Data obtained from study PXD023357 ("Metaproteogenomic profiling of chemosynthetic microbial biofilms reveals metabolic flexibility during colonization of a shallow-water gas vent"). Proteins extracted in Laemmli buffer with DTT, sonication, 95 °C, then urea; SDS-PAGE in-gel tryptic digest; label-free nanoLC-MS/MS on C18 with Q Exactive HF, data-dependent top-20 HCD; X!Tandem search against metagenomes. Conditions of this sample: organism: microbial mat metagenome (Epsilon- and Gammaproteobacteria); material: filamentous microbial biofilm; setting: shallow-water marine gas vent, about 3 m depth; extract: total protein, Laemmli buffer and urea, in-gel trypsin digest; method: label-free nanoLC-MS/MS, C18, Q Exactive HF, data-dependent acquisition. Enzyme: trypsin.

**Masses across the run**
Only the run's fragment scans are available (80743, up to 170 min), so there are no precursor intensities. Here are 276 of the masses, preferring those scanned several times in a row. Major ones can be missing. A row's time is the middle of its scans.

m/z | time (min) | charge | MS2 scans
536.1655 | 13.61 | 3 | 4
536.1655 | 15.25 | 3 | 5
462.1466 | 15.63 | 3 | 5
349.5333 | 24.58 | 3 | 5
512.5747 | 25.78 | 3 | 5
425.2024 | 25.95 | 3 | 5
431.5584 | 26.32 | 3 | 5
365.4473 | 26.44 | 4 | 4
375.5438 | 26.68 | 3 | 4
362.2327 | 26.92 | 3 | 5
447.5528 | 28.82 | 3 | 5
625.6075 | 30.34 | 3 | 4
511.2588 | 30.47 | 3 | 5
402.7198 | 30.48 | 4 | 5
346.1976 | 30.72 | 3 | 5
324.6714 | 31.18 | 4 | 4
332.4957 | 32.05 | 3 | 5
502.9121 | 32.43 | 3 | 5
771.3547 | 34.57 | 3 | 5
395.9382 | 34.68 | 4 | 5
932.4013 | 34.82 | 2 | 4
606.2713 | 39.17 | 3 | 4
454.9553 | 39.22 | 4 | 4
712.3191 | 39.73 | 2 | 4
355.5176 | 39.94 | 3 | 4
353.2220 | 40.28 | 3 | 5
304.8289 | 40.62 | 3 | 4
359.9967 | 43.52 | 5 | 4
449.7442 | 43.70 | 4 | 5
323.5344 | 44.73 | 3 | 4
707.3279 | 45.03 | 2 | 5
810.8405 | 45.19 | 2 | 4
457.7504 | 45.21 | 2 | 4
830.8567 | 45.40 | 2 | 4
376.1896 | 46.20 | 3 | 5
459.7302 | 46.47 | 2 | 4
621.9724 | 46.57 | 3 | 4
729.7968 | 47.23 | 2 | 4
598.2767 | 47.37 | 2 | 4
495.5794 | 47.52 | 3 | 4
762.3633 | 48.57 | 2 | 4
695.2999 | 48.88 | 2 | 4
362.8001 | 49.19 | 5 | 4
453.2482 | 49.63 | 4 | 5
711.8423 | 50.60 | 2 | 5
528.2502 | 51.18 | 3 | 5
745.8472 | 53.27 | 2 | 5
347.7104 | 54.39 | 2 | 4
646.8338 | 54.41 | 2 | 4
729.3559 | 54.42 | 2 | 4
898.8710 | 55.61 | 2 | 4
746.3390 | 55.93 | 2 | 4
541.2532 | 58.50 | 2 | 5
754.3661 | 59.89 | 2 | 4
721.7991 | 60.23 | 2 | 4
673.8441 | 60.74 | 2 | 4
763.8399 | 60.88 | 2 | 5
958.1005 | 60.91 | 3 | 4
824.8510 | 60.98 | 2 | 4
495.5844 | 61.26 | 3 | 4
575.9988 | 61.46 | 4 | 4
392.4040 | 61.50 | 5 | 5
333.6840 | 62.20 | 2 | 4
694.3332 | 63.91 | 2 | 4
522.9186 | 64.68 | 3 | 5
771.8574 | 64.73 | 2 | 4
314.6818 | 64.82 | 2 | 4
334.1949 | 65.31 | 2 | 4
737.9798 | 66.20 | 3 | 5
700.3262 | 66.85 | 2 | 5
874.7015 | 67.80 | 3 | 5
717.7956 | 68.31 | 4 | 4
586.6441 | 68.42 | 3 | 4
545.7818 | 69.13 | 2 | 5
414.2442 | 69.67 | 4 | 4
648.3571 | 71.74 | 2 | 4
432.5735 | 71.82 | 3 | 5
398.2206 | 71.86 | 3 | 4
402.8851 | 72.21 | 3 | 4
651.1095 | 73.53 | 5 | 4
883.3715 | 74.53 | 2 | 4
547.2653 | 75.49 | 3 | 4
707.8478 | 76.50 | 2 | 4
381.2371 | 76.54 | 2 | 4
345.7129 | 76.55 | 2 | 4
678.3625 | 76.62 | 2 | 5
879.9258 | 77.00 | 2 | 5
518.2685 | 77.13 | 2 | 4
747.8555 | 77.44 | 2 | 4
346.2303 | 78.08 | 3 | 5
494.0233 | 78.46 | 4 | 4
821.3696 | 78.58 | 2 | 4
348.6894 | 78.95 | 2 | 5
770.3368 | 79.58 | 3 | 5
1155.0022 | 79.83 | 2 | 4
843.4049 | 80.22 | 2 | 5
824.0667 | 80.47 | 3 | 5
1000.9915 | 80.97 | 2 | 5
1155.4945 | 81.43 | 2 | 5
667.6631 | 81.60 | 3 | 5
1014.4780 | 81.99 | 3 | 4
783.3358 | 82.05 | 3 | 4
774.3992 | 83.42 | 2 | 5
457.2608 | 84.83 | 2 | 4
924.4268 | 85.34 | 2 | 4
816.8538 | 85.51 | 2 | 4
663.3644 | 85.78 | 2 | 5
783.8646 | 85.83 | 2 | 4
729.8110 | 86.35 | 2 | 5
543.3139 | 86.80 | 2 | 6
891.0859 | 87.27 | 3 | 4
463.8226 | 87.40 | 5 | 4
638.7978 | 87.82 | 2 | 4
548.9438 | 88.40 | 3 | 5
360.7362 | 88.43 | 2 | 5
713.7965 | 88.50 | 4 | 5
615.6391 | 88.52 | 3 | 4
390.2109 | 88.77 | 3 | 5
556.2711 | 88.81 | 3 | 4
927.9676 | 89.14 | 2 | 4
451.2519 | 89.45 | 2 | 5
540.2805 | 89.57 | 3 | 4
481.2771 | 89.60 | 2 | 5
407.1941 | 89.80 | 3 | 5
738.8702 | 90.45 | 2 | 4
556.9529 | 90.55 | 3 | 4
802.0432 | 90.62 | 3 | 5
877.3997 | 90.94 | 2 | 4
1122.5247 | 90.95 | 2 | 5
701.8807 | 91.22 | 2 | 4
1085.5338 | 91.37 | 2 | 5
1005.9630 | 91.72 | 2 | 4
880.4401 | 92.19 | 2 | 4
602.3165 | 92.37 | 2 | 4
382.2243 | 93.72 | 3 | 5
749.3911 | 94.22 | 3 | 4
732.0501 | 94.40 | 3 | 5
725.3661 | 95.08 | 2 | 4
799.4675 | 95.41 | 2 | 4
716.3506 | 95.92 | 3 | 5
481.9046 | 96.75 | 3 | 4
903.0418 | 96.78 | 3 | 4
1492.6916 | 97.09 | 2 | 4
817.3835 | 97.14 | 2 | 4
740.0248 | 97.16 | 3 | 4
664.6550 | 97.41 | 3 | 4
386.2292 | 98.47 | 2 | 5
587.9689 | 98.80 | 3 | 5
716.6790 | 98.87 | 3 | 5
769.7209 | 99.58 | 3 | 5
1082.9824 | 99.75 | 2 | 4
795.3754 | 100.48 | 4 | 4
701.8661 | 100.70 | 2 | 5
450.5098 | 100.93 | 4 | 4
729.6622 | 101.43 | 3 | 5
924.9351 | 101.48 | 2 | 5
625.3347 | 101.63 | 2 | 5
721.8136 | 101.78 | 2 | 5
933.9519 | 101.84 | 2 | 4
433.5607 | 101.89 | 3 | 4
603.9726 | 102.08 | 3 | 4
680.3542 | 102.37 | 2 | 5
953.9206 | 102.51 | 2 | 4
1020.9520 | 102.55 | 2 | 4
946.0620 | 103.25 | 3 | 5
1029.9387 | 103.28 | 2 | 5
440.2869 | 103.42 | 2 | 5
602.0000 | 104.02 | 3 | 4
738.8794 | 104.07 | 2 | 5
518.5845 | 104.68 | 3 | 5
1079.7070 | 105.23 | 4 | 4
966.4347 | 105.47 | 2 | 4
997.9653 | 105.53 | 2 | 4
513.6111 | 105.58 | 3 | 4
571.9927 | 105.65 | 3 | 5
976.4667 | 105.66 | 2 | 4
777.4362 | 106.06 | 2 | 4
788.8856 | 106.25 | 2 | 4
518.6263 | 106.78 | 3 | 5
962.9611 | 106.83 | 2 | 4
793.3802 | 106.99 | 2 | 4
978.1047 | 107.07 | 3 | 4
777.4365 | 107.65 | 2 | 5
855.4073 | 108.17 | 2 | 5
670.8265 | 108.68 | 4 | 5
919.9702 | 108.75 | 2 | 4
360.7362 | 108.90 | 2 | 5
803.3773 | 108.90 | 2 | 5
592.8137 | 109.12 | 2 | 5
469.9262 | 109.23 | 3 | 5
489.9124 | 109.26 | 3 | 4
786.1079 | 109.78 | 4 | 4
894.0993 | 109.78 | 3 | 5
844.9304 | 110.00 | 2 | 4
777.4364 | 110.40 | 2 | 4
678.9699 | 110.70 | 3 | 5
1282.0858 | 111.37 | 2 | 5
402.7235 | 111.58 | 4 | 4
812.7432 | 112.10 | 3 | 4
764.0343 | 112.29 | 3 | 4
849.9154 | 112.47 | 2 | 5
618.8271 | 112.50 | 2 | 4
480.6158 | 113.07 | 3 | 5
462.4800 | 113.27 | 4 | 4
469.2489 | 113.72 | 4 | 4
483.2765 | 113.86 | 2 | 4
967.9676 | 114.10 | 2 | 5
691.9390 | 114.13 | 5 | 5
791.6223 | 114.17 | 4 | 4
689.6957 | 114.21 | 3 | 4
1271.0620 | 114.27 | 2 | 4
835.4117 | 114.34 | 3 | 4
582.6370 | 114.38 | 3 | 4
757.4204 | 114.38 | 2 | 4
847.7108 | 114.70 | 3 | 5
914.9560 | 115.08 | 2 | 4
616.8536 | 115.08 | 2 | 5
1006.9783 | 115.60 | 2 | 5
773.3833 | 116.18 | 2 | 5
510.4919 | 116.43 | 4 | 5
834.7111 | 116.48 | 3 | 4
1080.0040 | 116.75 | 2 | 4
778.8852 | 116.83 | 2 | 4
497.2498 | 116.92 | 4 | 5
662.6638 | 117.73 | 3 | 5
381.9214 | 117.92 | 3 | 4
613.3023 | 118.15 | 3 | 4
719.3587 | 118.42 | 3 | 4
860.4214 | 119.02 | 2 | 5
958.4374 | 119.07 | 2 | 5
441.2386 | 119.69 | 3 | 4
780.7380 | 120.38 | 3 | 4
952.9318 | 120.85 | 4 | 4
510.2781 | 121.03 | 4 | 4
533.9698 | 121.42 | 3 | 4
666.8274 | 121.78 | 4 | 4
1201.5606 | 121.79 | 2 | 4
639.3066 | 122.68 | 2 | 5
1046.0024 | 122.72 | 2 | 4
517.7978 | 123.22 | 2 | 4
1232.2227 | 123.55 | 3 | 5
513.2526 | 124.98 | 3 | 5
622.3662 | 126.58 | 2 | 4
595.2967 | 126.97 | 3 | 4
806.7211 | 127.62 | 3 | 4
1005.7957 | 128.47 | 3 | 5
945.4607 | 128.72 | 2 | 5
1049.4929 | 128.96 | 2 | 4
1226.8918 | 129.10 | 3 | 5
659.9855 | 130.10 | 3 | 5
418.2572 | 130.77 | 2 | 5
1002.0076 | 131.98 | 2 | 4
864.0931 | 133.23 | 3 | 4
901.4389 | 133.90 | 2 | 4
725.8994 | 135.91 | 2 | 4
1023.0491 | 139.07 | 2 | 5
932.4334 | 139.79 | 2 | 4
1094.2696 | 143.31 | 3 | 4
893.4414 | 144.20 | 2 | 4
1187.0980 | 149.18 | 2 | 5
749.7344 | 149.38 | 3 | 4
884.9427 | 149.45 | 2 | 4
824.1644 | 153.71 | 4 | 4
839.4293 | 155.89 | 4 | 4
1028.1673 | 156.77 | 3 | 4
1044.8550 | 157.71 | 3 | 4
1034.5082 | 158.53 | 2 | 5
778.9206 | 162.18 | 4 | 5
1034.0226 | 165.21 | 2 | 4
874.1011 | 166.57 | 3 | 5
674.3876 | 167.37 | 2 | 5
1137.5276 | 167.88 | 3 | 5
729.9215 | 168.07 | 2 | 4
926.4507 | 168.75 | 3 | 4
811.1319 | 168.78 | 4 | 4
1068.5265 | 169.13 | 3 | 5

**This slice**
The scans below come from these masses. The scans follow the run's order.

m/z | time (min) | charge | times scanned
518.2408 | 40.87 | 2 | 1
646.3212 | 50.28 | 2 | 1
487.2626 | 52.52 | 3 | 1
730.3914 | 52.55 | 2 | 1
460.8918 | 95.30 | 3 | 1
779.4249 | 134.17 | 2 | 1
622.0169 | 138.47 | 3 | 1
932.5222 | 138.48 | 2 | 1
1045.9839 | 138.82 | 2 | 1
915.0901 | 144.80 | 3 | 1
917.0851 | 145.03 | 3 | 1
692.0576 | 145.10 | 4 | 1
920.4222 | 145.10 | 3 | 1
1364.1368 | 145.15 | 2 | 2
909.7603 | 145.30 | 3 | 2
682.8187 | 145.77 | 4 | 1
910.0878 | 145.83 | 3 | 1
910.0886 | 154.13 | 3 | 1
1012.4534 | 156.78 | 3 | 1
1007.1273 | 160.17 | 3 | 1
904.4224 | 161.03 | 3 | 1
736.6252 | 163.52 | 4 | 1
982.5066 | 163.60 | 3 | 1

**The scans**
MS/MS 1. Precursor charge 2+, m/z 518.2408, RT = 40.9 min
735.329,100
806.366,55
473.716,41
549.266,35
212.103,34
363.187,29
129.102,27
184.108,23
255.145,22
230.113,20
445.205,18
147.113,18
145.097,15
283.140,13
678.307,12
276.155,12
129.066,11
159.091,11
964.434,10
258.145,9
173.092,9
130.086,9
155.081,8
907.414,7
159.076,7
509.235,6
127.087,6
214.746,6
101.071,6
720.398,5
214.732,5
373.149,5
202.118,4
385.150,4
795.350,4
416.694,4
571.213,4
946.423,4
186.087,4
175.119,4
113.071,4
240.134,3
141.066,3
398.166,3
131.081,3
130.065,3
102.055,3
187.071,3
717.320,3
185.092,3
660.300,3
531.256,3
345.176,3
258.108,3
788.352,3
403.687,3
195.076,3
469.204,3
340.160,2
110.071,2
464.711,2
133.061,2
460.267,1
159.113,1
Best match: AGTAGEWSEK
Confidence: 0.99
Other candidates: none in contention
Ion assignments:
* 101.071 = a2
* 102.055 = immonium E
* 129.066 = b2
* 129.102 = y1-H2O
* 130.086 = y1-NH3
* 131.081 = internal-GT-CO
* 141.066 = internal-GT-H2O
* 145.097 = internal-TA-CO
* 147.113 = y1
* 155.081 = internal-TA-H2O
* 159.076 = internal-GT
* 159.091 = immonium W
* 173.092 = internal-TA
* 187.071 = internal-GE
* 202.118 = a3
* 212.103 = b3-H2O
* 230.113 = b3
* 258.108 = internal-AGE
* 258.145 = y2-H2O
* 276.155 = y2
* 283.140 = b4-H2O
* 340.160 = b5-H2O
* 345.176 = y3-H2O
* 363.187 = y3
* 373.149 = internal-GEW
* 403.687 = y7²⁺
* 445.205 = y8-H2O²⁺
* 469.204 = b6-H2O
* 473.716 = y9-H2O²⁺
* 509.235 = precursor-H2O²⁺
* 531.256 = y4-H2O
* 549.266 = y4
* 660.300 = y5-H2O
* 678.307 = y5
* 717.320 = y6-H2O
* 735.329 = y6
* 788.352 = y7-H2O
* 806.366 = y7
* 907.414 = y8
* 946.423 = y9-H2O
* 964.434 = y9

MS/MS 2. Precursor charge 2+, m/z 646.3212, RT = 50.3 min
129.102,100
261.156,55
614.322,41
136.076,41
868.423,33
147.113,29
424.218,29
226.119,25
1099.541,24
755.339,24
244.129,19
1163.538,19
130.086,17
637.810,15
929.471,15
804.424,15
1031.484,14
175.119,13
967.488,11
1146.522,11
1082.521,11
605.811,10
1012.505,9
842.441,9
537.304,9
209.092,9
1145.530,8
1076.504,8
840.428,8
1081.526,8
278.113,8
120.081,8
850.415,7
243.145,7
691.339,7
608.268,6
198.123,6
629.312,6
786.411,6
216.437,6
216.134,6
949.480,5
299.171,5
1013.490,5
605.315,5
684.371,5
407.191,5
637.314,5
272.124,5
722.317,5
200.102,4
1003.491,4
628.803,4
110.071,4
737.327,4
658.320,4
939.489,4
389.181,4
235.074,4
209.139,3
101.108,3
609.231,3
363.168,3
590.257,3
Best match: KSM[Oxidation]SGTFLYNK
Confidence: 0.99
Other candidates: none in contention
Ion assignments:
* 101.108 = a1
* 120.081 = immonium F
* 129.102 = y1-H2O
* 130.086 = y1-NH3
* 136.076 = immonium Y
* 147.113 = y1
* 198.123 = b2-H2O
* 216.134 = b2
* 235.074 = internal-SM[Oxidation]
* 243.145 = y2-H2O
* 244.129 = y2-NH3
* 261.156 = y2
* 278.113 = internal-YN
* 299.171 = b3-CH4SO
* 363.168 = b3
* 407.191 = y3-NH3
* 424.218 = y3
* 537.304 = y4
* 590.257 = b6-H2O
* 608.268 = b6
* 614.322 = precursor-CH4SO²⁺
* 637.314 = precursor-H2O²⁺
* 637.810 = precursor-NH3²⁺
* 684.371 = y5
* 691.339 = b7-CH4SO
* 737.327 = b7-H2O
* 755.339 = b7
* 804.424 = b8-CH4SO
* 840.428 = a8
* 842.441 = y7
* 850.415 = b8-H2O
* 868.423 = b8
* 929.471 = y8
* 967.488 = b9-CH4SO
* 1003.491 = a9
* 1012.505 = y9-CH4SO
* 1031.484 = b9
* 1076.504 = y9
* 1081.526 = b10-CH4SO
* 1099.541 = y10-CH4SO
* 1145.530 = b10
* 1146.522 = y10-NH3
* 1163.538 = y10

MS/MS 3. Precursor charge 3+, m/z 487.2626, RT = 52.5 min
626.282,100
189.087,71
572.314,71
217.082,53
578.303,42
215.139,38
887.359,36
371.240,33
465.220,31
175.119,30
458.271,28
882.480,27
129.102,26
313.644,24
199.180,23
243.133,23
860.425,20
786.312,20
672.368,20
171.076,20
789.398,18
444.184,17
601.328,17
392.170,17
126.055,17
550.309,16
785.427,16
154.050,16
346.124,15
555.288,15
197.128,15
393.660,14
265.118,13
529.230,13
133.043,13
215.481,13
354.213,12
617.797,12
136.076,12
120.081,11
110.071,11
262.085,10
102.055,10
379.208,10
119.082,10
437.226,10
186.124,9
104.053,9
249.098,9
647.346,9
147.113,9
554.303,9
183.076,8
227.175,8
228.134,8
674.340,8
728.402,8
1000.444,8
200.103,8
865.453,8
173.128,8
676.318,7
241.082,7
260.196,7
Best match: AQQHIPGGVNSPVR
Confidence: 0.99
Other candidates: none in contention
Ion assignments:
* 110.071 = immonium H
* 175.119 = y1
* 183.076 = b2-NH3
* 186.124 = y3²⁺
* 200.103 = b2
* 354.213 = y3-NH3
* 371.240 = y3
* 379.208 = internal-QHI
* 437.226 = a4
* 458.271 = y4
* 465.220 = b4
* 550.309 = a5
* 554.303 = y5-H2O
* 555.288 = y5-NH3
* 572.314 = y5
* 578.303 = b5
* 728.402 = y7
* 785.427 = y8
* 789.398 = b8
* 865.453 = y9-NH3
* 882.480 = y9
Probably co-isolated: SEELLTC[Carbamidomethyl]PHC[Carbamidomethyl]GR (3+), giving b2 217.082, b3 346.124, y3 392.170, y4 529.230, y5 626.282, y6 786.312, y7 887.359, y8 1000.444

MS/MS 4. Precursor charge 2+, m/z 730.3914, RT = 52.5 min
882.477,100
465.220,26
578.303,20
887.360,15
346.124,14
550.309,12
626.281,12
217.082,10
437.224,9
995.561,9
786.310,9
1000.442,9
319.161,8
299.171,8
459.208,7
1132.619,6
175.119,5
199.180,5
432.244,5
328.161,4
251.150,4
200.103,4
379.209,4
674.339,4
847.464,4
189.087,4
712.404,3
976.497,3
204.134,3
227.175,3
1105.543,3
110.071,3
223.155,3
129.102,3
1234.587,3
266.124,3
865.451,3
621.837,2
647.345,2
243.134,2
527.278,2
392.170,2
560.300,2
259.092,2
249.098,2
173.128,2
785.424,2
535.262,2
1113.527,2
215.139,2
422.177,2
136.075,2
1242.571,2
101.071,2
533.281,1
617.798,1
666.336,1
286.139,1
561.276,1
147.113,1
Same neutral mass as scan 3, at another charge and at about the same time. Shared peaks include scan 3's b2, b4, b5, y1, y8 and y9.
Best match: AQQHIPGGVNSPVR
Confidence: 0.90
Other candidates: none in contention
Ion assignments:
* 101.071 = immonium Q
* 110.071 = immonium H
* 175.119 = y1
* 200.103 = b2
* 223.155 = internal-HI-CO
* 251.150 = internal-HI
* 266.124 = internal-QH
* 328.161 = b3
* 379.209 = internal-QHI
* 437.224 = a4
* 465.220 = b4
* 550.309 = a5
* 561.276 = b5-NH3
* 578.303 = b5
* 621.837 = y12-H2O²⁺
* 785.424 = y8
* 865.451 = y9-NH3
* 882.477 = y9
* 995.561 = y10
* 1132.619 = y11
Probably co-isolated: SEELLTC[Carbamidomethyl]PHC[Carbamidomethyl]GR (2+), giving b2 217.082, b3 346.124, y3 392.170, b4 459.208, y5 626.281, y6 786.310, y7 887.360, y8 1000.442, y9 1113.527, y10 1242.571

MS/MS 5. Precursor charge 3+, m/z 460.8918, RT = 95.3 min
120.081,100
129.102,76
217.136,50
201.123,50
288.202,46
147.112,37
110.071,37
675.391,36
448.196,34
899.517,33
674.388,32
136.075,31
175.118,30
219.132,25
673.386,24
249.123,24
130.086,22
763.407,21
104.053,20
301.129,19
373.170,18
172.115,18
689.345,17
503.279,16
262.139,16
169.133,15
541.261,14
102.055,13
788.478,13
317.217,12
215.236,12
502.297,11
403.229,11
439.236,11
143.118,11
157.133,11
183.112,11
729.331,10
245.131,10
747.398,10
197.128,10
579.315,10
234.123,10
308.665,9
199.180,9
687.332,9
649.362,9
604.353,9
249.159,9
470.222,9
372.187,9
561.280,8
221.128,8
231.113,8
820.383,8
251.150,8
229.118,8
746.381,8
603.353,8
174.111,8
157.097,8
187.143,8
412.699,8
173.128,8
Best match: FYHLMGELQDK
Confidence: 0.95
Other candidates: none in contention
Ion assignments:
* 102.055 = immonium E
* 104.053 = immonium M
* 110.071 = immonium H
* 120.081 = immonium F
* 129.102 = y1-H2O
* 130.086 = y1-NH3
* 136.075 = immonium Y
* 147.112 = y1
* 262.139 = y2
* 372.187 = y3-H2O
* 373.170 = y3-NH3
* 448.196 = b3
* 503.279 = y4
* 561.280 = b4
* 689.345 = y6
* 820.383 = y7

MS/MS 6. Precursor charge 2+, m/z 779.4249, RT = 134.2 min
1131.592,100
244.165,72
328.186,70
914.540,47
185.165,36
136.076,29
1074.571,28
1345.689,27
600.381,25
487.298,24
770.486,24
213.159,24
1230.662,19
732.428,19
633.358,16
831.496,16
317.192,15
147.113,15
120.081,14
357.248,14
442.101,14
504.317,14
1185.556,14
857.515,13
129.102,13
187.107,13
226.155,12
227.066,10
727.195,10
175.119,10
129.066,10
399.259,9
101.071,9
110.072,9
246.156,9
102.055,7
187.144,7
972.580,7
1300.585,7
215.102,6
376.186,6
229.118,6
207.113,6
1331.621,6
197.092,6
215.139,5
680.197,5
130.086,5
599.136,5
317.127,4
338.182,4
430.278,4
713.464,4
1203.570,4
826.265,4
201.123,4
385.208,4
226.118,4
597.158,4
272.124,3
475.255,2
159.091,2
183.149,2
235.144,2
Best match: VLDVGC[Carbamidomethyl]GSGILGLAAR
Confidence: 0.99
Other candidates: none in contention
Ion assignments:
* 175.119 = y1
* 185.165 = a2
* 187.107 = internal-DV-CO
* 201.123 = internal-LD-CO
* 213.159 = b2
* 215.102 = internal-DV
* 229.118 = internal-LD
* 246.156 = y2
* 272.124 = internal-DVG
* 317.127 = internal-VGC[Carbamidomethyl]
* 317.192 = y3
* 328.186 = b3
* 385.208 = internal-LDVG
* 430.278 = y4
* 487.298 = y5
* 600.381 = y6
* 713.464 = y7
* 770.486 = y8
* 857.515 = y9
* 914.540 = y10
* 1074.571 = y11
* 1131.592 = y12
* 1230.662 = y13
* 1345.689 = y14

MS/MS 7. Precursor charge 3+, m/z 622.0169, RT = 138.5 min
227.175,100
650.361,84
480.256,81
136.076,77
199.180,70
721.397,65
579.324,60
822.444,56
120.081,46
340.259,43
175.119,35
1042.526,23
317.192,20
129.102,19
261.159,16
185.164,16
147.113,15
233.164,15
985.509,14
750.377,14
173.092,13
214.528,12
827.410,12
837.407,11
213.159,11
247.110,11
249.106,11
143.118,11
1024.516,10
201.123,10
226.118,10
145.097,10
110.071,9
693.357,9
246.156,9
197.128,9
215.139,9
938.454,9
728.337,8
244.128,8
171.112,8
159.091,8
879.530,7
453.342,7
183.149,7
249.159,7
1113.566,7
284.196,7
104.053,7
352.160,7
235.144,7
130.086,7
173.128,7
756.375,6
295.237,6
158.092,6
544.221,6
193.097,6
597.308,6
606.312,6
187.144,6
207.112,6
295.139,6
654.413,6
Best match: LLILGSGPAGYTAAVYAAR
Confidence: 0.99
Other candidates: none in contention
Ion assignments:
* 136.076 = immonium Y
* 143.118 = internal-LG-CO
* 145.097 = internal-TA-CO
* 158.092 = y1-NH3
* 171.112 = internal-LG
* 173.092 = internal-TA
* 175.119 = y1
* 199.180 = a2
* 226.118 = internal-GPA
* 227.175 = b2
* 244.128 = internal-TAA
* 246.156 = y2
* 284.196 = internal-ILG
* 317.192 = y3
* 340.259 = b3
* 453.342 = b4
* 480.256 = y4
* 579.324 = y5
* 650.361 = y6
* 654.413 = b7
* 721.397 = y7
* 822.444 = y8
* 879.530 = b10
* 985.509 = y9
* 1024.516 = y10-H2O
* 1042.526 = y10
* 1113.566 = y11

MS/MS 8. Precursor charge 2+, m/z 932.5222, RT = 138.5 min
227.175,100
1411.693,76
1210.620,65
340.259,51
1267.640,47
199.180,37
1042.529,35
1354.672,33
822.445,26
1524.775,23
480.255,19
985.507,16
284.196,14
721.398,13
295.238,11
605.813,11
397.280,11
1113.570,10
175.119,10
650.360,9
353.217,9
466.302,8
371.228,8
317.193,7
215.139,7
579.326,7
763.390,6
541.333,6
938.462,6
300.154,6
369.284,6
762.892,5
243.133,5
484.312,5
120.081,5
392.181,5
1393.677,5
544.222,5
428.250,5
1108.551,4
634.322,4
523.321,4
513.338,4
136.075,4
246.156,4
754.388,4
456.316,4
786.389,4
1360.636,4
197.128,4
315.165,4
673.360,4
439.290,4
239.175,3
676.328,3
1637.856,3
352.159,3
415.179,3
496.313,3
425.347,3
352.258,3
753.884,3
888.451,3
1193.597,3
The same neutral mass as scan 7, at another charge and at about the same time. The peaks in common include scan 7's y4, y5, y6, y7, y8, y9, y10 and y11.
Best match: LLILGSGPAGYTAAVYAAR
Confidence: 0.99
Other candidates: none in contention
Ion assignments:
* 136.075 = immonium Y
* 175.119 = y1
* 199.180 = a2
* 227.175 = b2
* 246.156 = y2
* 284.196 = internal-ILG
* 315.165 = internal-LGSG
* 317.193 = y3
* 340.259 = b3
* 371.228 = internal-ILGS
* 397.280 = internal-LILG
* 480.255 = y4
* 579.326 = y5
* 605.813 = y12²⁺
* 634.322 = y13²⁺
* 650.360 = y6
* 721.398 = y7
* 753.884 = y16-H2O²⁺
* 754.388 = y16-H2O²⁺+i
* 762.892 = y16²⁺
* 763.390 = y16²⁺+i
* 822.445 = y8
* 985.507 = y9
* 1042.529 = y10
* 1113.570 = y11
* 1193.597 = y12-NH3
* 1210.620 = y12
* 1267.640 = y13
* 1354.672 = y14
* 1393.677 = y15-H2O
* 1411.693 = y15
* 1524.775 = y16
* 1637.856 = y17

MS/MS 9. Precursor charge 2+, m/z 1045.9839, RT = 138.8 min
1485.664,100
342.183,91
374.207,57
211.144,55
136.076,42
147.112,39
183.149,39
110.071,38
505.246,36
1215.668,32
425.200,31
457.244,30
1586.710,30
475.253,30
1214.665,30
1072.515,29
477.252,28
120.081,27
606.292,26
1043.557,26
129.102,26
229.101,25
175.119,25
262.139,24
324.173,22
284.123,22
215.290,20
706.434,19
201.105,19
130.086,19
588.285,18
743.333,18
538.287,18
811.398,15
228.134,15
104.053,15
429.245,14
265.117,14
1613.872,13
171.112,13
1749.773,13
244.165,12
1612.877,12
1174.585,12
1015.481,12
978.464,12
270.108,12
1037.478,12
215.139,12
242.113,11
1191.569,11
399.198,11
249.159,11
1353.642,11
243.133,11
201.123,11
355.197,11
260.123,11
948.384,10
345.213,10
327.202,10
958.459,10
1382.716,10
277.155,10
Best match: MPLYTPSNDGGFC[Carbamidomethyl]LLYDK
Confidence: 0.99
Other candidates: none in contention
Ion assignments:
* 104.053 = immonium M
* 120.081 = immonium F
* 129.102 = y1-H2O
* 130.086 = y1-NH3
* 136.076 = immonium Y
* 147.112 = y1
* 183.149 = internal-PL-CO
* 201.105 = a2
* 211.144 = internal-PL
* 229.101 = b2
* 249.159 = internal-LY-CO
* 262.139 = y2
* 265.117 = internal-YT
* 277.155 = internal-LY
* 324.173 = b3-H2O
* 342.183 = b3
* 374.207 = internal-PLY
* 425.200 = y3
* 475.253 = internal-PLYT
* 477.252 = a4
* 505.246 = b4
* 538.287 = y4
* 588.285 = b5-H2O
* 606.292 = b5
* 743.333 = y13²⁺
* 811.398 = y6
* 958.459 = y7
* 1015.481 = y8
* 1072.515 = y9
* 1485.664 = y13
* 1586.710 = y14
* 1749.773 = y15

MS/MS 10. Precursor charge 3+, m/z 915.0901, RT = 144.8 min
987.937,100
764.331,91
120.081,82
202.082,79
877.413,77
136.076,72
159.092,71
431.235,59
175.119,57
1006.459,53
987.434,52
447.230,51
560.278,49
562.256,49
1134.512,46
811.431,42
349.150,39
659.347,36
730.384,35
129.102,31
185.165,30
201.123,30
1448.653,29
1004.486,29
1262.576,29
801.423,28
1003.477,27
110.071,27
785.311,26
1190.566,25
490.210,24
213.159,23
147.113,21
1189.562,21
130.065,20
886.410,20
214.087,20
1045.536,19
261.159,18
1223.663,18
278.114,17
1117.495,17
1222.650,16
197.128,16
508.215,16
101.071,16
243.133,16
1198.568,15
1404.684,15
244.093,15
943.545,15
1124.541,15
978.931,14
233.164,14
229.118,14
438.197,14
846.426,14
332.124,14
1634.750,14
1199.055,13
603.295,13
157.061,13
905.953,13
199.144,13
Best match: SNFM[Oxidation]SYLIHSVWQQEIW[Oxidation]DSNAR
Confidence: 0.90
Other candidates: none in contention
Ion assignments:
* 101.071 = immonium Q
* 110.071 = immonium H
* 120.081 = immonium F
* 136.076 = immonium Y
* 159.092 = immonium W
* 175.119 = y1
* 202.082 = b2
* 243.133 = internal-EI
* 332.124 = b3-NH3
* 349.150 = b3
* 447.230 = y4
* 562.256 = y5
* 764.331 = y6
* 877.413 = y7
* 886.410 = y14²⁺
* 1006.459 = y8
* 1117.495 = y9-NH3
* 1124.541 = y18²⁺
* 1134.512 = y9
* 1262.576 = y10
* 1448.653 = y11
* 1634.750 = y13

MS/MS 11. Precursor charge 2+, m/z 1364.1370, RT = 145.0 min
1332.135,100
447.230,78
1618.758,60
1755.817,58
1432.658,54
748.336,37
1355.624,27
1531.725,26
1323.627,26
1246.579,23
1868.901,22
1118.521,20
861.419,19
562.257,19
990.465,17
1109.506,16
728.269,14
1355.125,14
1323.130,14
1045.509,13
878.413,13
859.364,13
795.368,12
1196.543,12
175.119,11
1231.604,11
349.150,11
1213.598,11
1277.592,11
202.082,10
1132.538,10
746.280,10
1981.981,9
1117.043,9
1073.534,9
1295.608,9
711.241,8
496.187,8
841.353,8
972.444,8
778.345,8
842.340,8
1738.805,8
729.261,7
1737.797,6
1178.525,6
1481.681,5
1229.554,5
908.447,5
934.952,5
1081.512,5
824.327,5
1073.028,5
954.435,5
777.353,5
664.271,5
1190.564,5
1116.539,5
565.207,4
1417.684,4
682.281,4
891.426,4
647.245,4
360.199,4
Compared with scan 10, this peptide measures about 15.99 Da lighter. Recurring here: scan 10's b2, b3, y1, y4 and y5. Shifted by that mass: scan 10's y6 to 748.336, y7 to 861.419, y8 to 990.465, y9 to 1118.521, y10 to 1246.579.
Best match: SNFM[Oxidation]SYLIHSVWQQEIWDSNAR
Confidence: 0.99
Other candidates: none in contention
Ion assignments:
* 175.119 = y1
* 202.082 = b2
* 349.150 = b3
* 360.199 = y3
* 447.230 = y4
* 496.187 = b4
* 562.257 = y5
* 565.207 = b5-H2O
* 682.281 = b6-CH4SO
* 728.269 = b6-H2O
* 729.261 = b6-NH3
* 746.280 = b6
* 748.336 = y6
* 795.368 = b7-CH4SO
* 841.353 = b7-H2O
* 842.340 = b7-NH3
* 859.364 = b7
* 861.419 = y7
* 878.413 = y14²⁺
* 908.447 = b8-CH4SO
* 934.952 = y15²⁺
* 954.435 = b8-H2O
* 972.444 = b8
* 990.465 = y8
* 1045.509 = b9-CH4SO
* 1073.028 = y17²⁺
* 1073.534 = y17²⁺+i
* 1081.512 = a9
* 1109.506 = b9
* 1116.539 = y18²⁺
* 1117.043 = y18²⁺+i
* 1118.521 = y9
* 1132.538 = b10-CH4SO
* 1178.525 = b10-H2O
* 1196.543 = b10
* 1229.554 = y10-NH3
* 1231.604 = b11-CH4SO
* 1246.579 = y10
* 1277.592 = b11-H2O
* 1295.608 = b11
* 1332.135 = precursor-CH4SO²⁺
* 1355.125 = precursor-H2O²⁺
* 1355.624 = precursor-NH3²⁺
* 1417.684 = b12-CH4SO
* 1432.658 = y11
* 1481.681 = b12
* 1531.725 = y12
* 1618.758 = y13
* 1737.797 = b14
* 1738.805 = y14-NH3
* 1755.817 = y14
* 1868.901 = y15
* 1981.981 = y16

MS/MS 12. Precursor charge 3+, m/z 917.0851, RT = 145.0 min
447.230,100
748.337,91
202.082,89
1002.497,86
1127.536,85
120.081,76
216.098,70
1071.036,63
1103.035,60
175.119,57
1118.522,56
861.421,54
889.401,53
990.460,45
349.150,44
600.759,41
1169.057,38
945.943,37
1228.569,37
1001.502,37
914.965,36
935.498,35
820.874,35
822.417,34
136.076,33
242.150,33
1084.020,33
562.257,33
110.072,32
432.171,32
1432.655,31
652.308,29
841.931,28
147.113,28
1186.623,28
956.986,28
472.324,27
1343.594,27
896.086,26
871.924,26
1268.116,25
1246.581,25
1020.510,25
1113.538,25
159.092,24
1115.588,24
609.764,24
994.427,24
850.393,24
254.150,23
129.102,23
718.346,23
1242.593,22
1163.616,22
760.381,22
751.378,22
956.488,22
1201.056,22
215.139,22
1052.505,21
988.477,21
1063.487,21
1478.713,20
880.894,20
Best match: no confident match

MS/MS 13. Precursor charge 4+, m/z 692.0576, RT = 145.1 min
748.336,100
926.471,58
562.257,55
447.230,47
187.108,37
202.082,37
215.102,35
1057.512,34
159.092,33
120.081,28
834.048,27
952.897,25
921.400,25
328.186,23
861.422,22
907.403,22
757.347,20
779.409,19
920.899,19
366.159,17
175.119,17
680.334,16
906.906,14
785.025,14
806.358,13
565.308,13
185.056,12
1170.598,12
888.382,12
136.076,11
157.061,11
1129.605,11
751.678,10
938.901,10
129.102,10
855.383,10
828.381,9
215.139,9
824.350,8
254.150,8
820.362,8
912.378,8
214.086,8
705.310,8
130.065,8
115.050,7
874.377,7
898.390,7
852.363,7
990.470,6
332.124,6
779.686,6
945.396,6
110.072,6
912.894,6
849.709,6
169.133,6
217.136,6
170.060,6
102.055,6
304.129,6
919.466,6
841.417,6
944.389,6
Best match: no reliable match

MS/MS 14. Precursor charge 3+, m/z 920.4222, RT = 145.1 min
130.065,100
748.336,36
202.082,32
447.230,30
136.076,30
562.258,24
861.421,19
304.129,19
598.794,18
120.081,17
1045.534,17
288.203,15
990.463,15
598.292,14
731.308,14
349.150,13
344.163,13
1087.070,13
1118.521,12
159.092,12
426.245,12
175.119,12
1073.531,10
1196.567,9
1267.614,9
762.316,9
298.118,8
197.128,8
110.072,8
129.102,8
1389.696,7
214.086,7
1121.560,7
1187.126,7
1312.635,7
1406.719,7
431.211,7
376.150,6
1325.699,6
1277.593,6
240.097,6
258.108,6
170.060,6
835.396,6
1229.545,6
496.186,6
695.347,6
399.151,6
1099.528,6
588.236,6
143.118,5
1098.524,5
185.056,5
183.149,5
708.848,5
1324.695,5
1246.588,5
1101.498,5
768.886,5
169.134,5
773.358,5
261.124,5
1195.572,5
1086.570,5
Against scan 10, the neutral mass is about 16.00 Da heavier. Shared peaks include that scan's b2, b3, y1, y4 and y5.
Best match: SNFM[Oxidation]SYLIHSVW[Dioxidation]QQEIWDSNAR
Confidence: 0.85
Other candidates: none in contention
Ion assignments:
* 110.072 = immonium H
* 120.081 = immonium F
* 136.076 = immonium Y
* 159.092 = immonium W
* 175.119 = y1
* 185.056 = b2-NH3
* 202.082 = b2
* 240.097 = internal-QE-H2O
* 258.108 = internal-QE
* 349.150 = b3
* 431.211 = y7²⁺
* 447.230 = y4
* 496.186 = b4
* 562.258 = y5
* 731.308 = y6-NH3
* 748.336 = y6
* 773.358 = y12-H2O²⁺
* 861.421 = y7
* 990.463 = y8
* 1101.498 = y9-NH3
* 1118.521 = y9
* 1229.545 = y10-NH3
* 1246.588 = y10
* 1277.593 = b11-H2O

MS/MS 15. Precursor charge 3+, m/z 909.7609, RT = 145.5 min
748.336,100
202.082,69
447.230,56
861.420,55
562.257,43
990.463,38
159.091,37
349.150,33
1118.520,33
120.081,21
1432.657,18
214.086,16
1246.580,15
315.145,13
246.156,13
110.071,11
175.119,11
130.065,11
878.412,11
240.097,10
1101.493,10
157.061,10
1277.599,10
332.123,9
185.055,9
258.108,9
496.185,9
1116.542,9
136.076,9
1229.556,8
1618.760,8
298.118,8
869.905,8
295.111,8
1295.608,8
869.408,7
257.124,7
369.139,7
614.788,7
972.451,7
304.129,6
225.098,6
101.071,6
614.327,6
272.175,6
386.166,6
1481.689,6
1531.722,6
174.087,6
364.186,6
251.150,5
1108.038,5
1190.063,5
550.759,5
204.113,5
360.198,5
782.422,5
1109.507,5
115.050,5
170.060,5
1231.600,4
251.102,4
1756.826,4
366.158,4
The same neutral mass as scan 11, in a different charge state. Recurring here: that scan's y8, y9, y10, y11, y12, y13, y14²⁺ and y18²⁺.
Best match: SNFM[Oxidation]SYLIHSVWQQEIWDSNAR
Confidence: 0.99
Other candidates: none in contention
Ion assignments:
* 101.071 = immonium Q
* 110.071 = immonium H
* 120.081 = immonium F
* 136.076 = immonium Y
* 159.091 = immonium W
* 174.087 = a2
* 175.119 = y1
* 185.055 = b2-NH3
* 202.082 = b2
* 225.098 = internal-HS
* 240.097 = internal-QE-H2O
* 246.156 = y2
* 251.102 = internal-SY
* 251.150 = internal-IH
* 257.124 = internal-QQ
* 258.108 = internal-QE
* 295.111 = internal-FM[Oxidation]
* 315.145 = internal-WQ
* 332.123 = b3-NH3
* 349.150 = b3
* 360.198 = y3
* 364.186 = internal-SYL
* 366.158 = y6-NH3²⁺
* 386.166 = internal-QQE
* 447.230 = y4
* 496.185 = b4
* 550.759 = y9-H2O²⁺
* 562.257 = y5
* 614.788 = y10-H2O²⁺
* 748.336 = y6
* 861.420 = y7
* 869.408 = b14²⁺
* 869.905 = y14-NH3²⁺
* 878.412 = y14²⁺
* 972.451 = b8
* 990.463 = y8
* 1101.493 = y9-NH3
* 1108.038 = y18-NH3²⁺
* 1109.507 = b9
* 1116.542 = y18²⁺
* 1118.520 = y9
* 1190.063 = y19²⁺
* 1229.556 = y10-NH3
* 1246.580 = y10
* 1277.599 = b11-H2O
* 1295.608 = b11
* 1432.657 = y11
* 1481.689 = b12
* 1531.722 = y12
* 1618.760 = y13

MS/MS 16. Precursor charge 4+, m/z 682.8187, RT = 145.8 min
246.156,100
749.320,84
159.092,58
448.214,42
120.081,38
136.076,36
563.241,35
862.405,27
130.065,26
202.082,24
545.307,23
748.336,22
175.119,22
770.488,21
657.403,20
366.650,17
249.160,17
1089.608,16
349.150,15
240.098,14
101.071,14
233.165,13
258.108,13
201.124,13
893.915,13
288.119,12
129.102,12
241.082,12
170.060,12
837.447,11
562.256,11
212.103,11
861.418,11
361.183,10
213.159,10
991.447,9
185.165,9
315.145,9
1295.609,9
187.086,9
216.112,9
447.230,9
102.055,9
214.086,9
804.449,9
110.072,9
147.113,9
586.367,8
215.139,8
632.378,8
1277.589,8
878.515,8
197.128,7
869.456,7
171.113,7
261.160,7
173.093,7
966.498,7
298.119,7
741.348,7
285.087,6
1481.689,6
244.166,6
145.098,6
Relative to scan 15, this peptide measures about 0.98 Da heavier. The peaks in common include that scan's b2, b3, b11, b12, y1 and y2. Shifted by that mass: scan 15's y3 to 361.183, y4 to 448.214, y5 to 563.241, y6 to 749.320, y7 to 862.405.
Best match: SNFM[Oxidation]SYLIHSVWQQEIWDSN[Deamidated]AR
Confidence: 0.90
Other candidates: SNFMSYLIH[Oxidation]SVWQQEIWDSN[Deamidated]AR - 0.05
The doubt is over which residue is modified.
Ion assignments, taking the likeliest candidate:
* 101.071 = immonium Q
* 102.055 = immonium E
* 110.072 = immonium H
* 120.081 = immonium F
* 136.076 = immonium Y
* 159.092 = immonium W
* 175.119 = y1
* 202.082 = b2
* 240.098 = internal-QE-H2O
* 246.156 = y2
* 258.108 = internal-QE
* 315.145 = internal-WQ
* 349.150 = b3
* 361.183 = y3
* 366.650 = y6-NH3²⁺
* 448.214 = y4
* 563.241 = y5
* 741.348 = b12²⁺
* 749.320 = y6
* 862.405 = y7
* 991.447 = y8
* 1295.609 = b11
* 1481.689 = b12

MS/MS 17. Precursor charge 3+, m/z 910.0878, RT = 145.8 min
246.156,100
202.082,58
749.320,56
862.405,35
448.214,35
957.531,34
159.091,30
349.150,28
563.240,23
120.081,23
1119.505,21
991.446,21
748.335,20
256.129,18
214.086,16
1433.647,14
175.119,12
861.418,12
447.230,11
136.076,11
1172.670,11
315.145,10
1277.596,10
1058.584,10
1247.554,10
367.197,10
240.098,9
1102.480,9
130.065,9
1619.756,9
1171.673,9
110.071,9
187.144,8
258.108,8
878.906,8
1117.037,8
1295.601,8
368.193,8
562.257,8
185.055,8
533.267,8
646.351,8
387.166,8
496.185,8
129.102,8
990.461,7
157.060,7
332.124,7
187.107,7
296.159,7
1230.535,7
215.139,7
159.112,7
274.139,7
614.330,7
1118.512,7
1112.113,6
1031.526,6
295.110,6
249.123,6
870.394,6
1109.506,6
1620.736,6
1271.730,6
The same neutral mass as scan 16, at another charge and at about the same time. Shared peaks include that scan's b11, y1, y2, y4, y5, y6, y7 and y8.
Best match: SNFM[Oxidation]SYLIHSVWQQEIWDSN[Deamidated]AR
Confidence: 0.99
Other candidates: none in contention
Ion assignments:
* 110.071 = immonium H
* 120.081 = immonium F
* 136.076 = immonium Y
* 159.091 = immonium W
* 159.112 = internal-SV-CO
* 175.119 = y1
* 185.055 = b2-NH3
* 187.107 = internal-SV
* 202.082 = b2
* 240.098 = internal-QE-H2O
* 246.156 = y2
* 258.108 = internal-QE
* 295.110 = internal-FM[Oxidation]
* 315.145 = internal-WQ
* 332.124 = b3-NH3
* 349.150 = b3
* 448.214 = y4
* 496.185 = b4
* 563.240 = y5
* 749.320 = y6
* 862.405 = y7
* 870.394 = y14-NH3²⁺
* 878.906 = y14²⁺
* 990.461 = b16²⁺
* 991.446 = y8
* 1102.480 = y9-NH3
* 1109.506 = b9
* 1117.037 = y18²⁺
* 1119.505 = y9
* 1230.535 = y10-NH3
* 1247.554 = y10
* 1295.601 = b11
* 1433.647 = y11
* 1619.756 = y13

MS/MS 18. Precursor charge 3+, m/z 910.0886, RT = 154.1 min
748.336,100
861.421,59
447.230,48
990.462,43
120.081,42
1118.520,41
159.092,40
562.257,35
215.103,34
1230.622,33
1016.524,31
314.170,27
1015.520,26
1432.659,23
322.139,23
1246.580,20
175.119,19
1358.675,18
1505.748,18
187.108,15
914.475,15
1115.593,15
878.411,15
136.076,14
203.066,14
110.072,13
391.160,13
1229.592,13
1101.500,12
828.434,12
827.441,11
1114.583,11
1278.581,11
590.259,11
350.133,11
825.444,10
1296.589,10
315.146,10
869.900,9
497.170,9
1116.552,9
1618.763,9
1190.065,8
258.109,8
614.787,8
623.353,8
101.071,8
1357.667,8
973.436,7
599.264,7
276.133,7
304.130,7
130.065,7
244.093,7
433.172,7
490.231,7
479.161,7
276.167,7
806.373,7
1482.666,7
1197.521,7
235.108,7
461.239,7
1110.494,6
Against scan 15, this peptide measures about 0.98 Da heavier. Shared peaks include scan 15's y8, y9, y10, y11, y13, y14²⁺, y18²⁺ and y19²⁺. Moved by the same mass: scan 15's b2 to 203.066, b3 to 350.133, b4 to 497.170, b8 to 973.436, b9 to 1110.494.
Best match: SN[Deamidated]FM[Oxidation]SYLIHSVWQQEIWDSNAR
Confidence: 0.98
Other candidates: none in contention
Ion assignments:
* 101.071 = immonium Q
* 110.072 = immonium H
* 120.081 = immonium F
* 136.076 = immonium Y
* 159.092 = immonium W
* 175.119 = y1
* 187.108 = internal-SV
* 203.066 = b2
* 258.109 = internal-QE
* 315.146 = internal-WQ
* 322.139 = a3
* 350.133 = b3
* 433.172 = b4-CH4SO
* 447.230 = y4
* 479.161 = b4-H2O
* 497.170 = b4
* 562.257 = y5
* 590.259 = b10-H2O²⁺
* 599.264 = b10²⁺
* 614.787 = y10-H2O²⁺
* 748.336 = y6
* 861.421 = y7
* 869.900 = b14²⁺
* 878.411 = y14²⁺
* 973.436 = b8
* 990.462 = y8
* 1101.500 = y9-NH3
* 1110.494 = b9
* 1116.552 = y18²⁺
* 1118.520 = y9
* 1190.065 = y19²⁺
* 1197.521 = b10
* 1246.580 = y10
* 1278.581 = b11-H2O
* 1296.589 = b11
* 1432.659 = y11
* 1482.666 = b12
* 1618.763 = y13

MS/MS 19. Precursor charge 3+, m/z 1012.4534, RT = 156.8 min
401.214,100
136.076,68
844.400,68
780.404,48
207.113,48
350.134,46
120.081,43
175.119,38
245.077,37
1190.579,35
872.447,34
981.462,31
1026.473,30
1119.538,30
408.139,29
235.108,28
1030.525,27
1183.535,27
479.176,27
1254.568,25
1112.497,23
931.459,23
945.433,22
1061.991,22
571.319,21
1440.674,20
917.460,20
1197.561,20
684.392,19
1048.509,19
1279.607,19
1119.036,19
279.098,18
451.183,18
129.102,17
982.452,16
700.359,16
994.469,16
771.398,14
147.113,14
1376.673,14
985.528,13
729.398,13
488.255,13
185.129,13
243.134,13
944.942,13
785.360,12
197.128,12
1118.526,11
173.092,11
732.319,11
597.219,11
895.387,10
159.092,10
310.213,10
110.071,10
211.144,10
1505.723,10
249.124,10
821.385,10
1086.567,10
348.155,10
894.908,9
Best match: AYDEYGTLAYTFAESVAAMHPYYVM[Oxidation]R
Confidence: 0.99
Other candidates: none in contention
Ion assignments:
* 110.071 = immonium H
* 120.081 = immonium F
* 136.076 = immonium Y
* 175.119 = y1
* 185.129 = internal-LA
* 207.113 = a2
* 235.108 = b2
* 245.077 = internal-DE
* 249.124 = internal-TF
* 279.098 = internal-YD
* 348.155 = internal-FAE
* 350.134 = b3
* 408.139 = internal-YDE
* 451.183 = a4
* 479.176 = b4
* 780.404 = y6-CH4SO
* 785.360 = y13²⁺
* 844.400 = y6
* 895.387 = b8-H2O
* 917.460 = y7-CH4SO
* 944.942 = y16²⁺
* 981.462 = y7
* 994.469 = y17-CH4SO²⁺
* 1026.473 = y17²⁺
* 1061.991 = y18²⁺
* 1112.497 = y8
* 1118.526 = y19²⁺
* 1119.036 = y19²⁺+i
* 1119.538 = y9-CH4SO
* 1183.535 = y9
* 1190.579 = y10-CH4SO
* 1197.561 = y21²⁺
* 1254.568 = y10
* 1376.673 = y12-CH4SO
* 1440.674 = y12
* 1505.723 = y13-CH4SO

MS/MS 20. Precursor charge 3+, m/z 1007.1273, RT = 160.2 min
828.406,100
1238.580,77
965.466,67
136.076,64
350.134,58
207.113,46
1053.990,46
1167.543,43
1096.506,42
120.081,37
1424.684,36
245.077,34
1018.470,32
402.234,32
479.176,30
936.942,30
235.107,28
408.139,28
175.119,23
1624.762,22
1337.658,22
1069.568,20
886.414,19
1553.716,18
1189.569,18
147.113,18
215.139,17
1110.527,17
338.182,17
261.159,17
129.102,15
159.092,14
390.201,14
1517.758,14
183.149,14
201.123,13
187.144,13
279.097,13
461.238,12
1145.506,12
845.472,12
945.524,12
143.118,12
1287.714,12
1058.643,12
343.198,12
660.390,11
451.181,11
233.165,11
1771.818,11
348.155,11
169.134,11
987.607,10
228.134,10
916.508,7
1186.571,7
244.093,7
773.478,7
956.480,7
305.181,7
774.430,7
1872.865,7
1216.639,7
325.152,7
Relative to scan 19, this peptide measures about 15.98 Da lighter. The peaks in common include that scan's b2, b3, b4 and y1. Shifted by that mass: that scan's y6 to 828.406, y7 to 965.466, y8 to 1096.506, y9 to 1167.543, y10 to 1238.580.
Best match: AYDEYGTLAYTFAESVAAMHPYYVMR
Confidence: 0.99
Other candidates: none in contention
Ion assignments:
* 120.081 = immonium F
* 136.076 = immonium Y
* 175.119 = y1
* 187.144 = internal-TL-CO
* 207.113 = a2
* 215.139 = internal-TL
* 235.107 = b2
* 245.077 = internal-DE
* 279.097 = internal-YD
* 343.198 = internal-GTLA
* 348.155 = internal-FAE
* 350.134 = b3
* 408.139 = internal-YDE
* 451.181 = a4
* 479.176 = b4
* 828.406 = y6
* 886.414 = y15²⁺
* 936.942 = y16²⁺
* 965.466 = y7
* 1018.470 = y17²⁺
* 1053.990 = y18²⁺
* 1096.506 = y8
* 1110.527 = y19²⁺
* 1167.543 = y9
* 1189.569 = y21²⁺
* 1238.580 = y10
* 1337.658 = y11
* 1424.684 = y12
* 1553.716 = y13
* 1624.762 = y14
* 1771.818 = y15
* 1872.865 = y16

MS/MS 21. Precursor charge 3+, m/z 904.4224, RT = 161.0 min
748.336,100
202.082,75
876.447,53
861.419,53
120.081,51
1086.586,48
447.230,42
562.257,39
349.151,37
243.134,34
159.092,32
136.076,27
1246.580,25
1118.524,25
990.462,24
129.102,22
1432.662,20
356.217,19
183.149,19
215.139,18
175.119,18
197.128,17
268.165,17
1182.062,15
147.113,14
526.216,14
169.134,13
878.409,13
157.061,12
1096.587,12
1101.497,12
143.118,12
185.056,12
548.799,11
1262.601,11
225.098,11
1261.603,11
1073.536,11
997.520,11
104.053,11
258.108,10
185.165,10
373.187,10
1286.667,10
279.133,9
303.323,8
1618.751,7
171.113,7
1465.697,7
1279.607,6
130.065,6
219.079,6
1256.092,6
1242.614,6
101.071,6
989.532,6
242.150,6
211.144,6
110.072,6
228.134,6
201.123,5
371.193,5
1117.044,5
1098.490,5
Against scan 11, this peptide measures about 16.01 Da lighter. Recurring here: that scan's y6, y7, y8, y9, y10, y11, y13 and y14²⁺. Moved by the same mass: that scan's b11 to 1279.607, b12 to 1465.697.
Best match: SNFMSYLIHSVWQQEIWDSNAR
Confidence: 0.90
Other candidates: none in contention
Ion assignments:
* 101.071 = immonium Q
* 104.053 = immonium M
* 110.072 = immonium H
* 120.081 = immonium F
* 136.076 = immonium Y
* 159.092 = immonium W
* 175.119 = y1
* 185.056 = b2-NH3
* 202.082 = b2
* 215.139 = internal-EI-CO
* 219.079 = internal-MS
* 225.098 = internal-HS
* 243.134 = internal-EI
* 258.108 = internal-QE
* 349.151 = b3
* 371.193 = internal-QEI
* 373.187 = internal-SVW
* 447.230 = y4
* 562.257 = y5
* 748.336 = y6
* 861.419 = y7
* 878.409 = y14²⁺
* 990.462 = y8
* 1101.497 = y9-NH3
* 1118.524 = y9
* 1182.062 = y19²⁺
* 1246.580 = y10
* 1261.603 = b11-H2O
* 1262.601 = b11-H2O+i
* 1279.607 = b11
* 1432.662 = y11
* 1465.697 = b12
* 1618.751 = y13

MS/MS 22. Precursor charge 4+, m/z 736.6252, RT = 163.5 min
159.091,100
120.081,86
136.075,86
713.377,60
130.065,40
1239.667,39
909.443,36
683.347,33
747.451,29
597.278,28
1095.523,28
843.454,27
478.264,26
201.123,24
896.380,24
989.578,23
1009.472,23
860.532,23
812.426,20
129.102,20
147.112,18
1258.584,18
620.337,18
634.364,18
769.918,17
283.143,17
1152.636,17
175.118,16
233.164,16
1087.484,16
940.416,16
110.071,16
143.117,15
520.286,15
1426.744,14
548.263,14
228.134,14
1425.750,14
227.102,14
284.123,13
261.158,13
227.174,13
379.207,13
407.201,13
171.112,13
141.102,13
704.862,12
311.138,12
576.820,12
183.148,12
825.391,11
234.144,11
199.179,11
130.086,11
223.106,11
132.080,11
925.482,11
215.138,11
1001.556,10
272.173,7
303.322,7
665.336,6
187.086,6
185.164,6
Best match: TPAHIYPEWYFLWSYEILRPFSK
Confidence: 0.99
Other candidates: none in contention
Ion assignments:
* 110.071 = immonium H
* 120.081 = immonium F
* 129.102 = y1-H2O
* 130.086 = y1-NH3
* 136.075 = immonium Y
* 147.112 = y1
* 159.091 = immonium W
* 171.112 = a2
* 199.179 = internal-IL-CO
* 227.102 = internal-PE
* 227.174 = internal-IL
* 233.164 = internal-FL-CO
* 234.144 = y2
* 261.158 = internal-FL
* 283.143 = internal-YF-CO
* 311.138 = internal-YF
* 379.207 = a4
* 407.201 = b4
* 478.264 = y4
* 520.286 = b5
* 548.263 = b9²⁺
* 576.820 = y9²⁺
* 620.337 = y10²⁺
* 634.364 = y5
* 665.336 = b6-H2O
* 683.347 = b6
* 704.862 = y11-NH3²⁺
* 713.377 = y11²⁺
* 747.451 = y6
* 769.918 = y12²⁺
* 843.454 = y13²⁺
* 860.532 = y7
* 909.443 = b8
* 989.578 = y8
* 1095.523 = b9
* 1152.636 = y9
* 1239.667 = y10
* 1258.584 = b10
* 1425.750 = y11
* 1426.744 = y11+i

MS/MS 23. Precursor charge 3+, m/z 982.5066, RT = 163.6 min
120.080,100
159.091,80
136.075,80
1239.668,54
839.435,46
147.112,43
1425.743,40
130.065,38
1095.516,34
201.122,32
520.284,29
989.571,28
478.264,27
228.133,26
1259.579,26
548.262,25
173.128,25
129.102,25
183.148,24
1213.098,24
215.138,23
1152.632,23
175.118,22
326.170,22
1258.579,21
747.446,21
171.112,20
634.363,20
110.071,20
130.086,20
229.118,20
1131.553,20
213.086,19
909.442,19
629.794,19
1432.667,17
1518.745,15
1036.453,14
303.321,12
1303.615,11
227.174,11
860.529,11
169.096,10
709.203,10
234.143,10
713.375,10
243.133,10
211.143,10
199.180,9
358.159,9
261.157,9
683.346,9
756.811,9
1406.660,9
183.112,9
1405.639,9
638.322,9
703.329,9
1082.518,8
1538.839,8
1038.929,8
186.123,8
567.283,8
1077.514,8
Best match: TPAHIYPEWYFLWSYEILRPFSK isolated at M+2
Confidence: 0.99
Other candidates: none in contention
Ion assignments:
* 110.071 = immonium H
* 120.080 = immonium F
* 129.102 = y1-H2O
* 130.086 = y1-NH3
* 136.075 = immonium Y
* 147.112 = y1
* 159.091 = immonium W
* 169.096 = internal-PA
* 171.112 = a2
* 199.180 = internal-IL-CO
* 215.138 = internal-EI-CO
* 227.174 = internal-IL
* 234.143 = y2
* 243.133 = internal-EI
* 261.157 = internal-FL
* 478.264 = y4
* 520.284 = b5
* 548.262 = b9²⁺
* 629.794 = b10²⁺
* 634.363 = y5
* 683.346 = b6
* 703.329 = b11²⁺
* 713.375 = y11²⁺
* 747.446 = y6
* 860.529 = y7
* 909.442 = b8
* 989.571 = y8
* 1077.514 = b9-H2O
* 1095.516 = b9
* 1152.632 = y9
* 1239.668 = y10
* 1258.579 = b10
* 1259.579 = b10+i
* 1405.639 = b11
* 1425.743 = y11
* 1518.745 = b12
* 1538.839 = y12

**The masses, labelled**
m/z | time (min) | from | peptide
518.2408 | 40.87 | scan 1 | AGTAGEWSEK
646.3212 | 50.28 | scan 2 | KSM[Oxidation]SGTFLYNK
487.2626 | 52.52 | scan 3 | AQQHIPGGVNSPVR
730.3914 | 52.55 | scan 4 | AQQHIPGGVNSPVR
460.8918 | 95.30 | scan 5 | FYHLMGELQDK
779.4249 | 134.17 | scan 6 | VLDVGC[Carbamidomethyl]GSGILGLAAR
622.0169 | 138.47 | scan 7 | LLILGSGPAGYTAAVYAAR
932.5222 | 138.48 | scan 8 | LLILGSGPAGYTAAVYAAR
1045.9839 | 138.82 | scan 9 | MPLYTPSNDGGFC[Carbamidomethyl]LLYDK
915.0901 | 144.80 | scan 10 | SNFM[Oxidation]SYLIHSVWQQEIW[Oxidation]DSNAR
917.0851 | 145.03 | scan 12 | not assigned
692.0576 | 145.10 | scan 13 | not assigned
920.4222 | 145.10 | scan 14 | SNFM[Oxidation]SYLIHSVW[Dioxidation]QQEIWDSNAR
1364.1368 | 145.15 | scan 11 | SNFM[Oxidation]SYLIHSVWQQEIWDSNAR
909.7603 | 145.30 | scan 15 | SNFM[Oxidation]SYLIHSVWQQEIWDSNAR
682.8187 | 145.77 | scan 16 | SNFM[Oxidation]SYLIHSVWQQEIWDSN[Deamidated]AR (site uncertain)
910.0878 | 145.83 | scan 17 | SNFM[Oxidation]SYLIHSVWQQEIWDSN[Deamidated]AR
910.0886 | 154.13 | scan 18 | SN[Deamidated]FM[Oxidation]SYLIHSVWQQEIWDSNAR
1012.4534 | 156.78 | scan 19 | AYDEYGTLAYTFAESVAAMHPYYVM[Oxidation]R
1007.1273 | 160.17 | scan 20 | AYDEYGTLAYTFAESVAAMHPYYVMR
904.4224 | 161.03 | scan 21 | SNFMSYLIHSVWQQEIWDSNAR
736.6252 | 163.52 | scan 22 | TPAHIYPEWYFLWSYEILRPFSK
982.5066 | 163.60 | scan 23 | TPAHIYPEWYFLWSYEILRPFSK isolated at M+2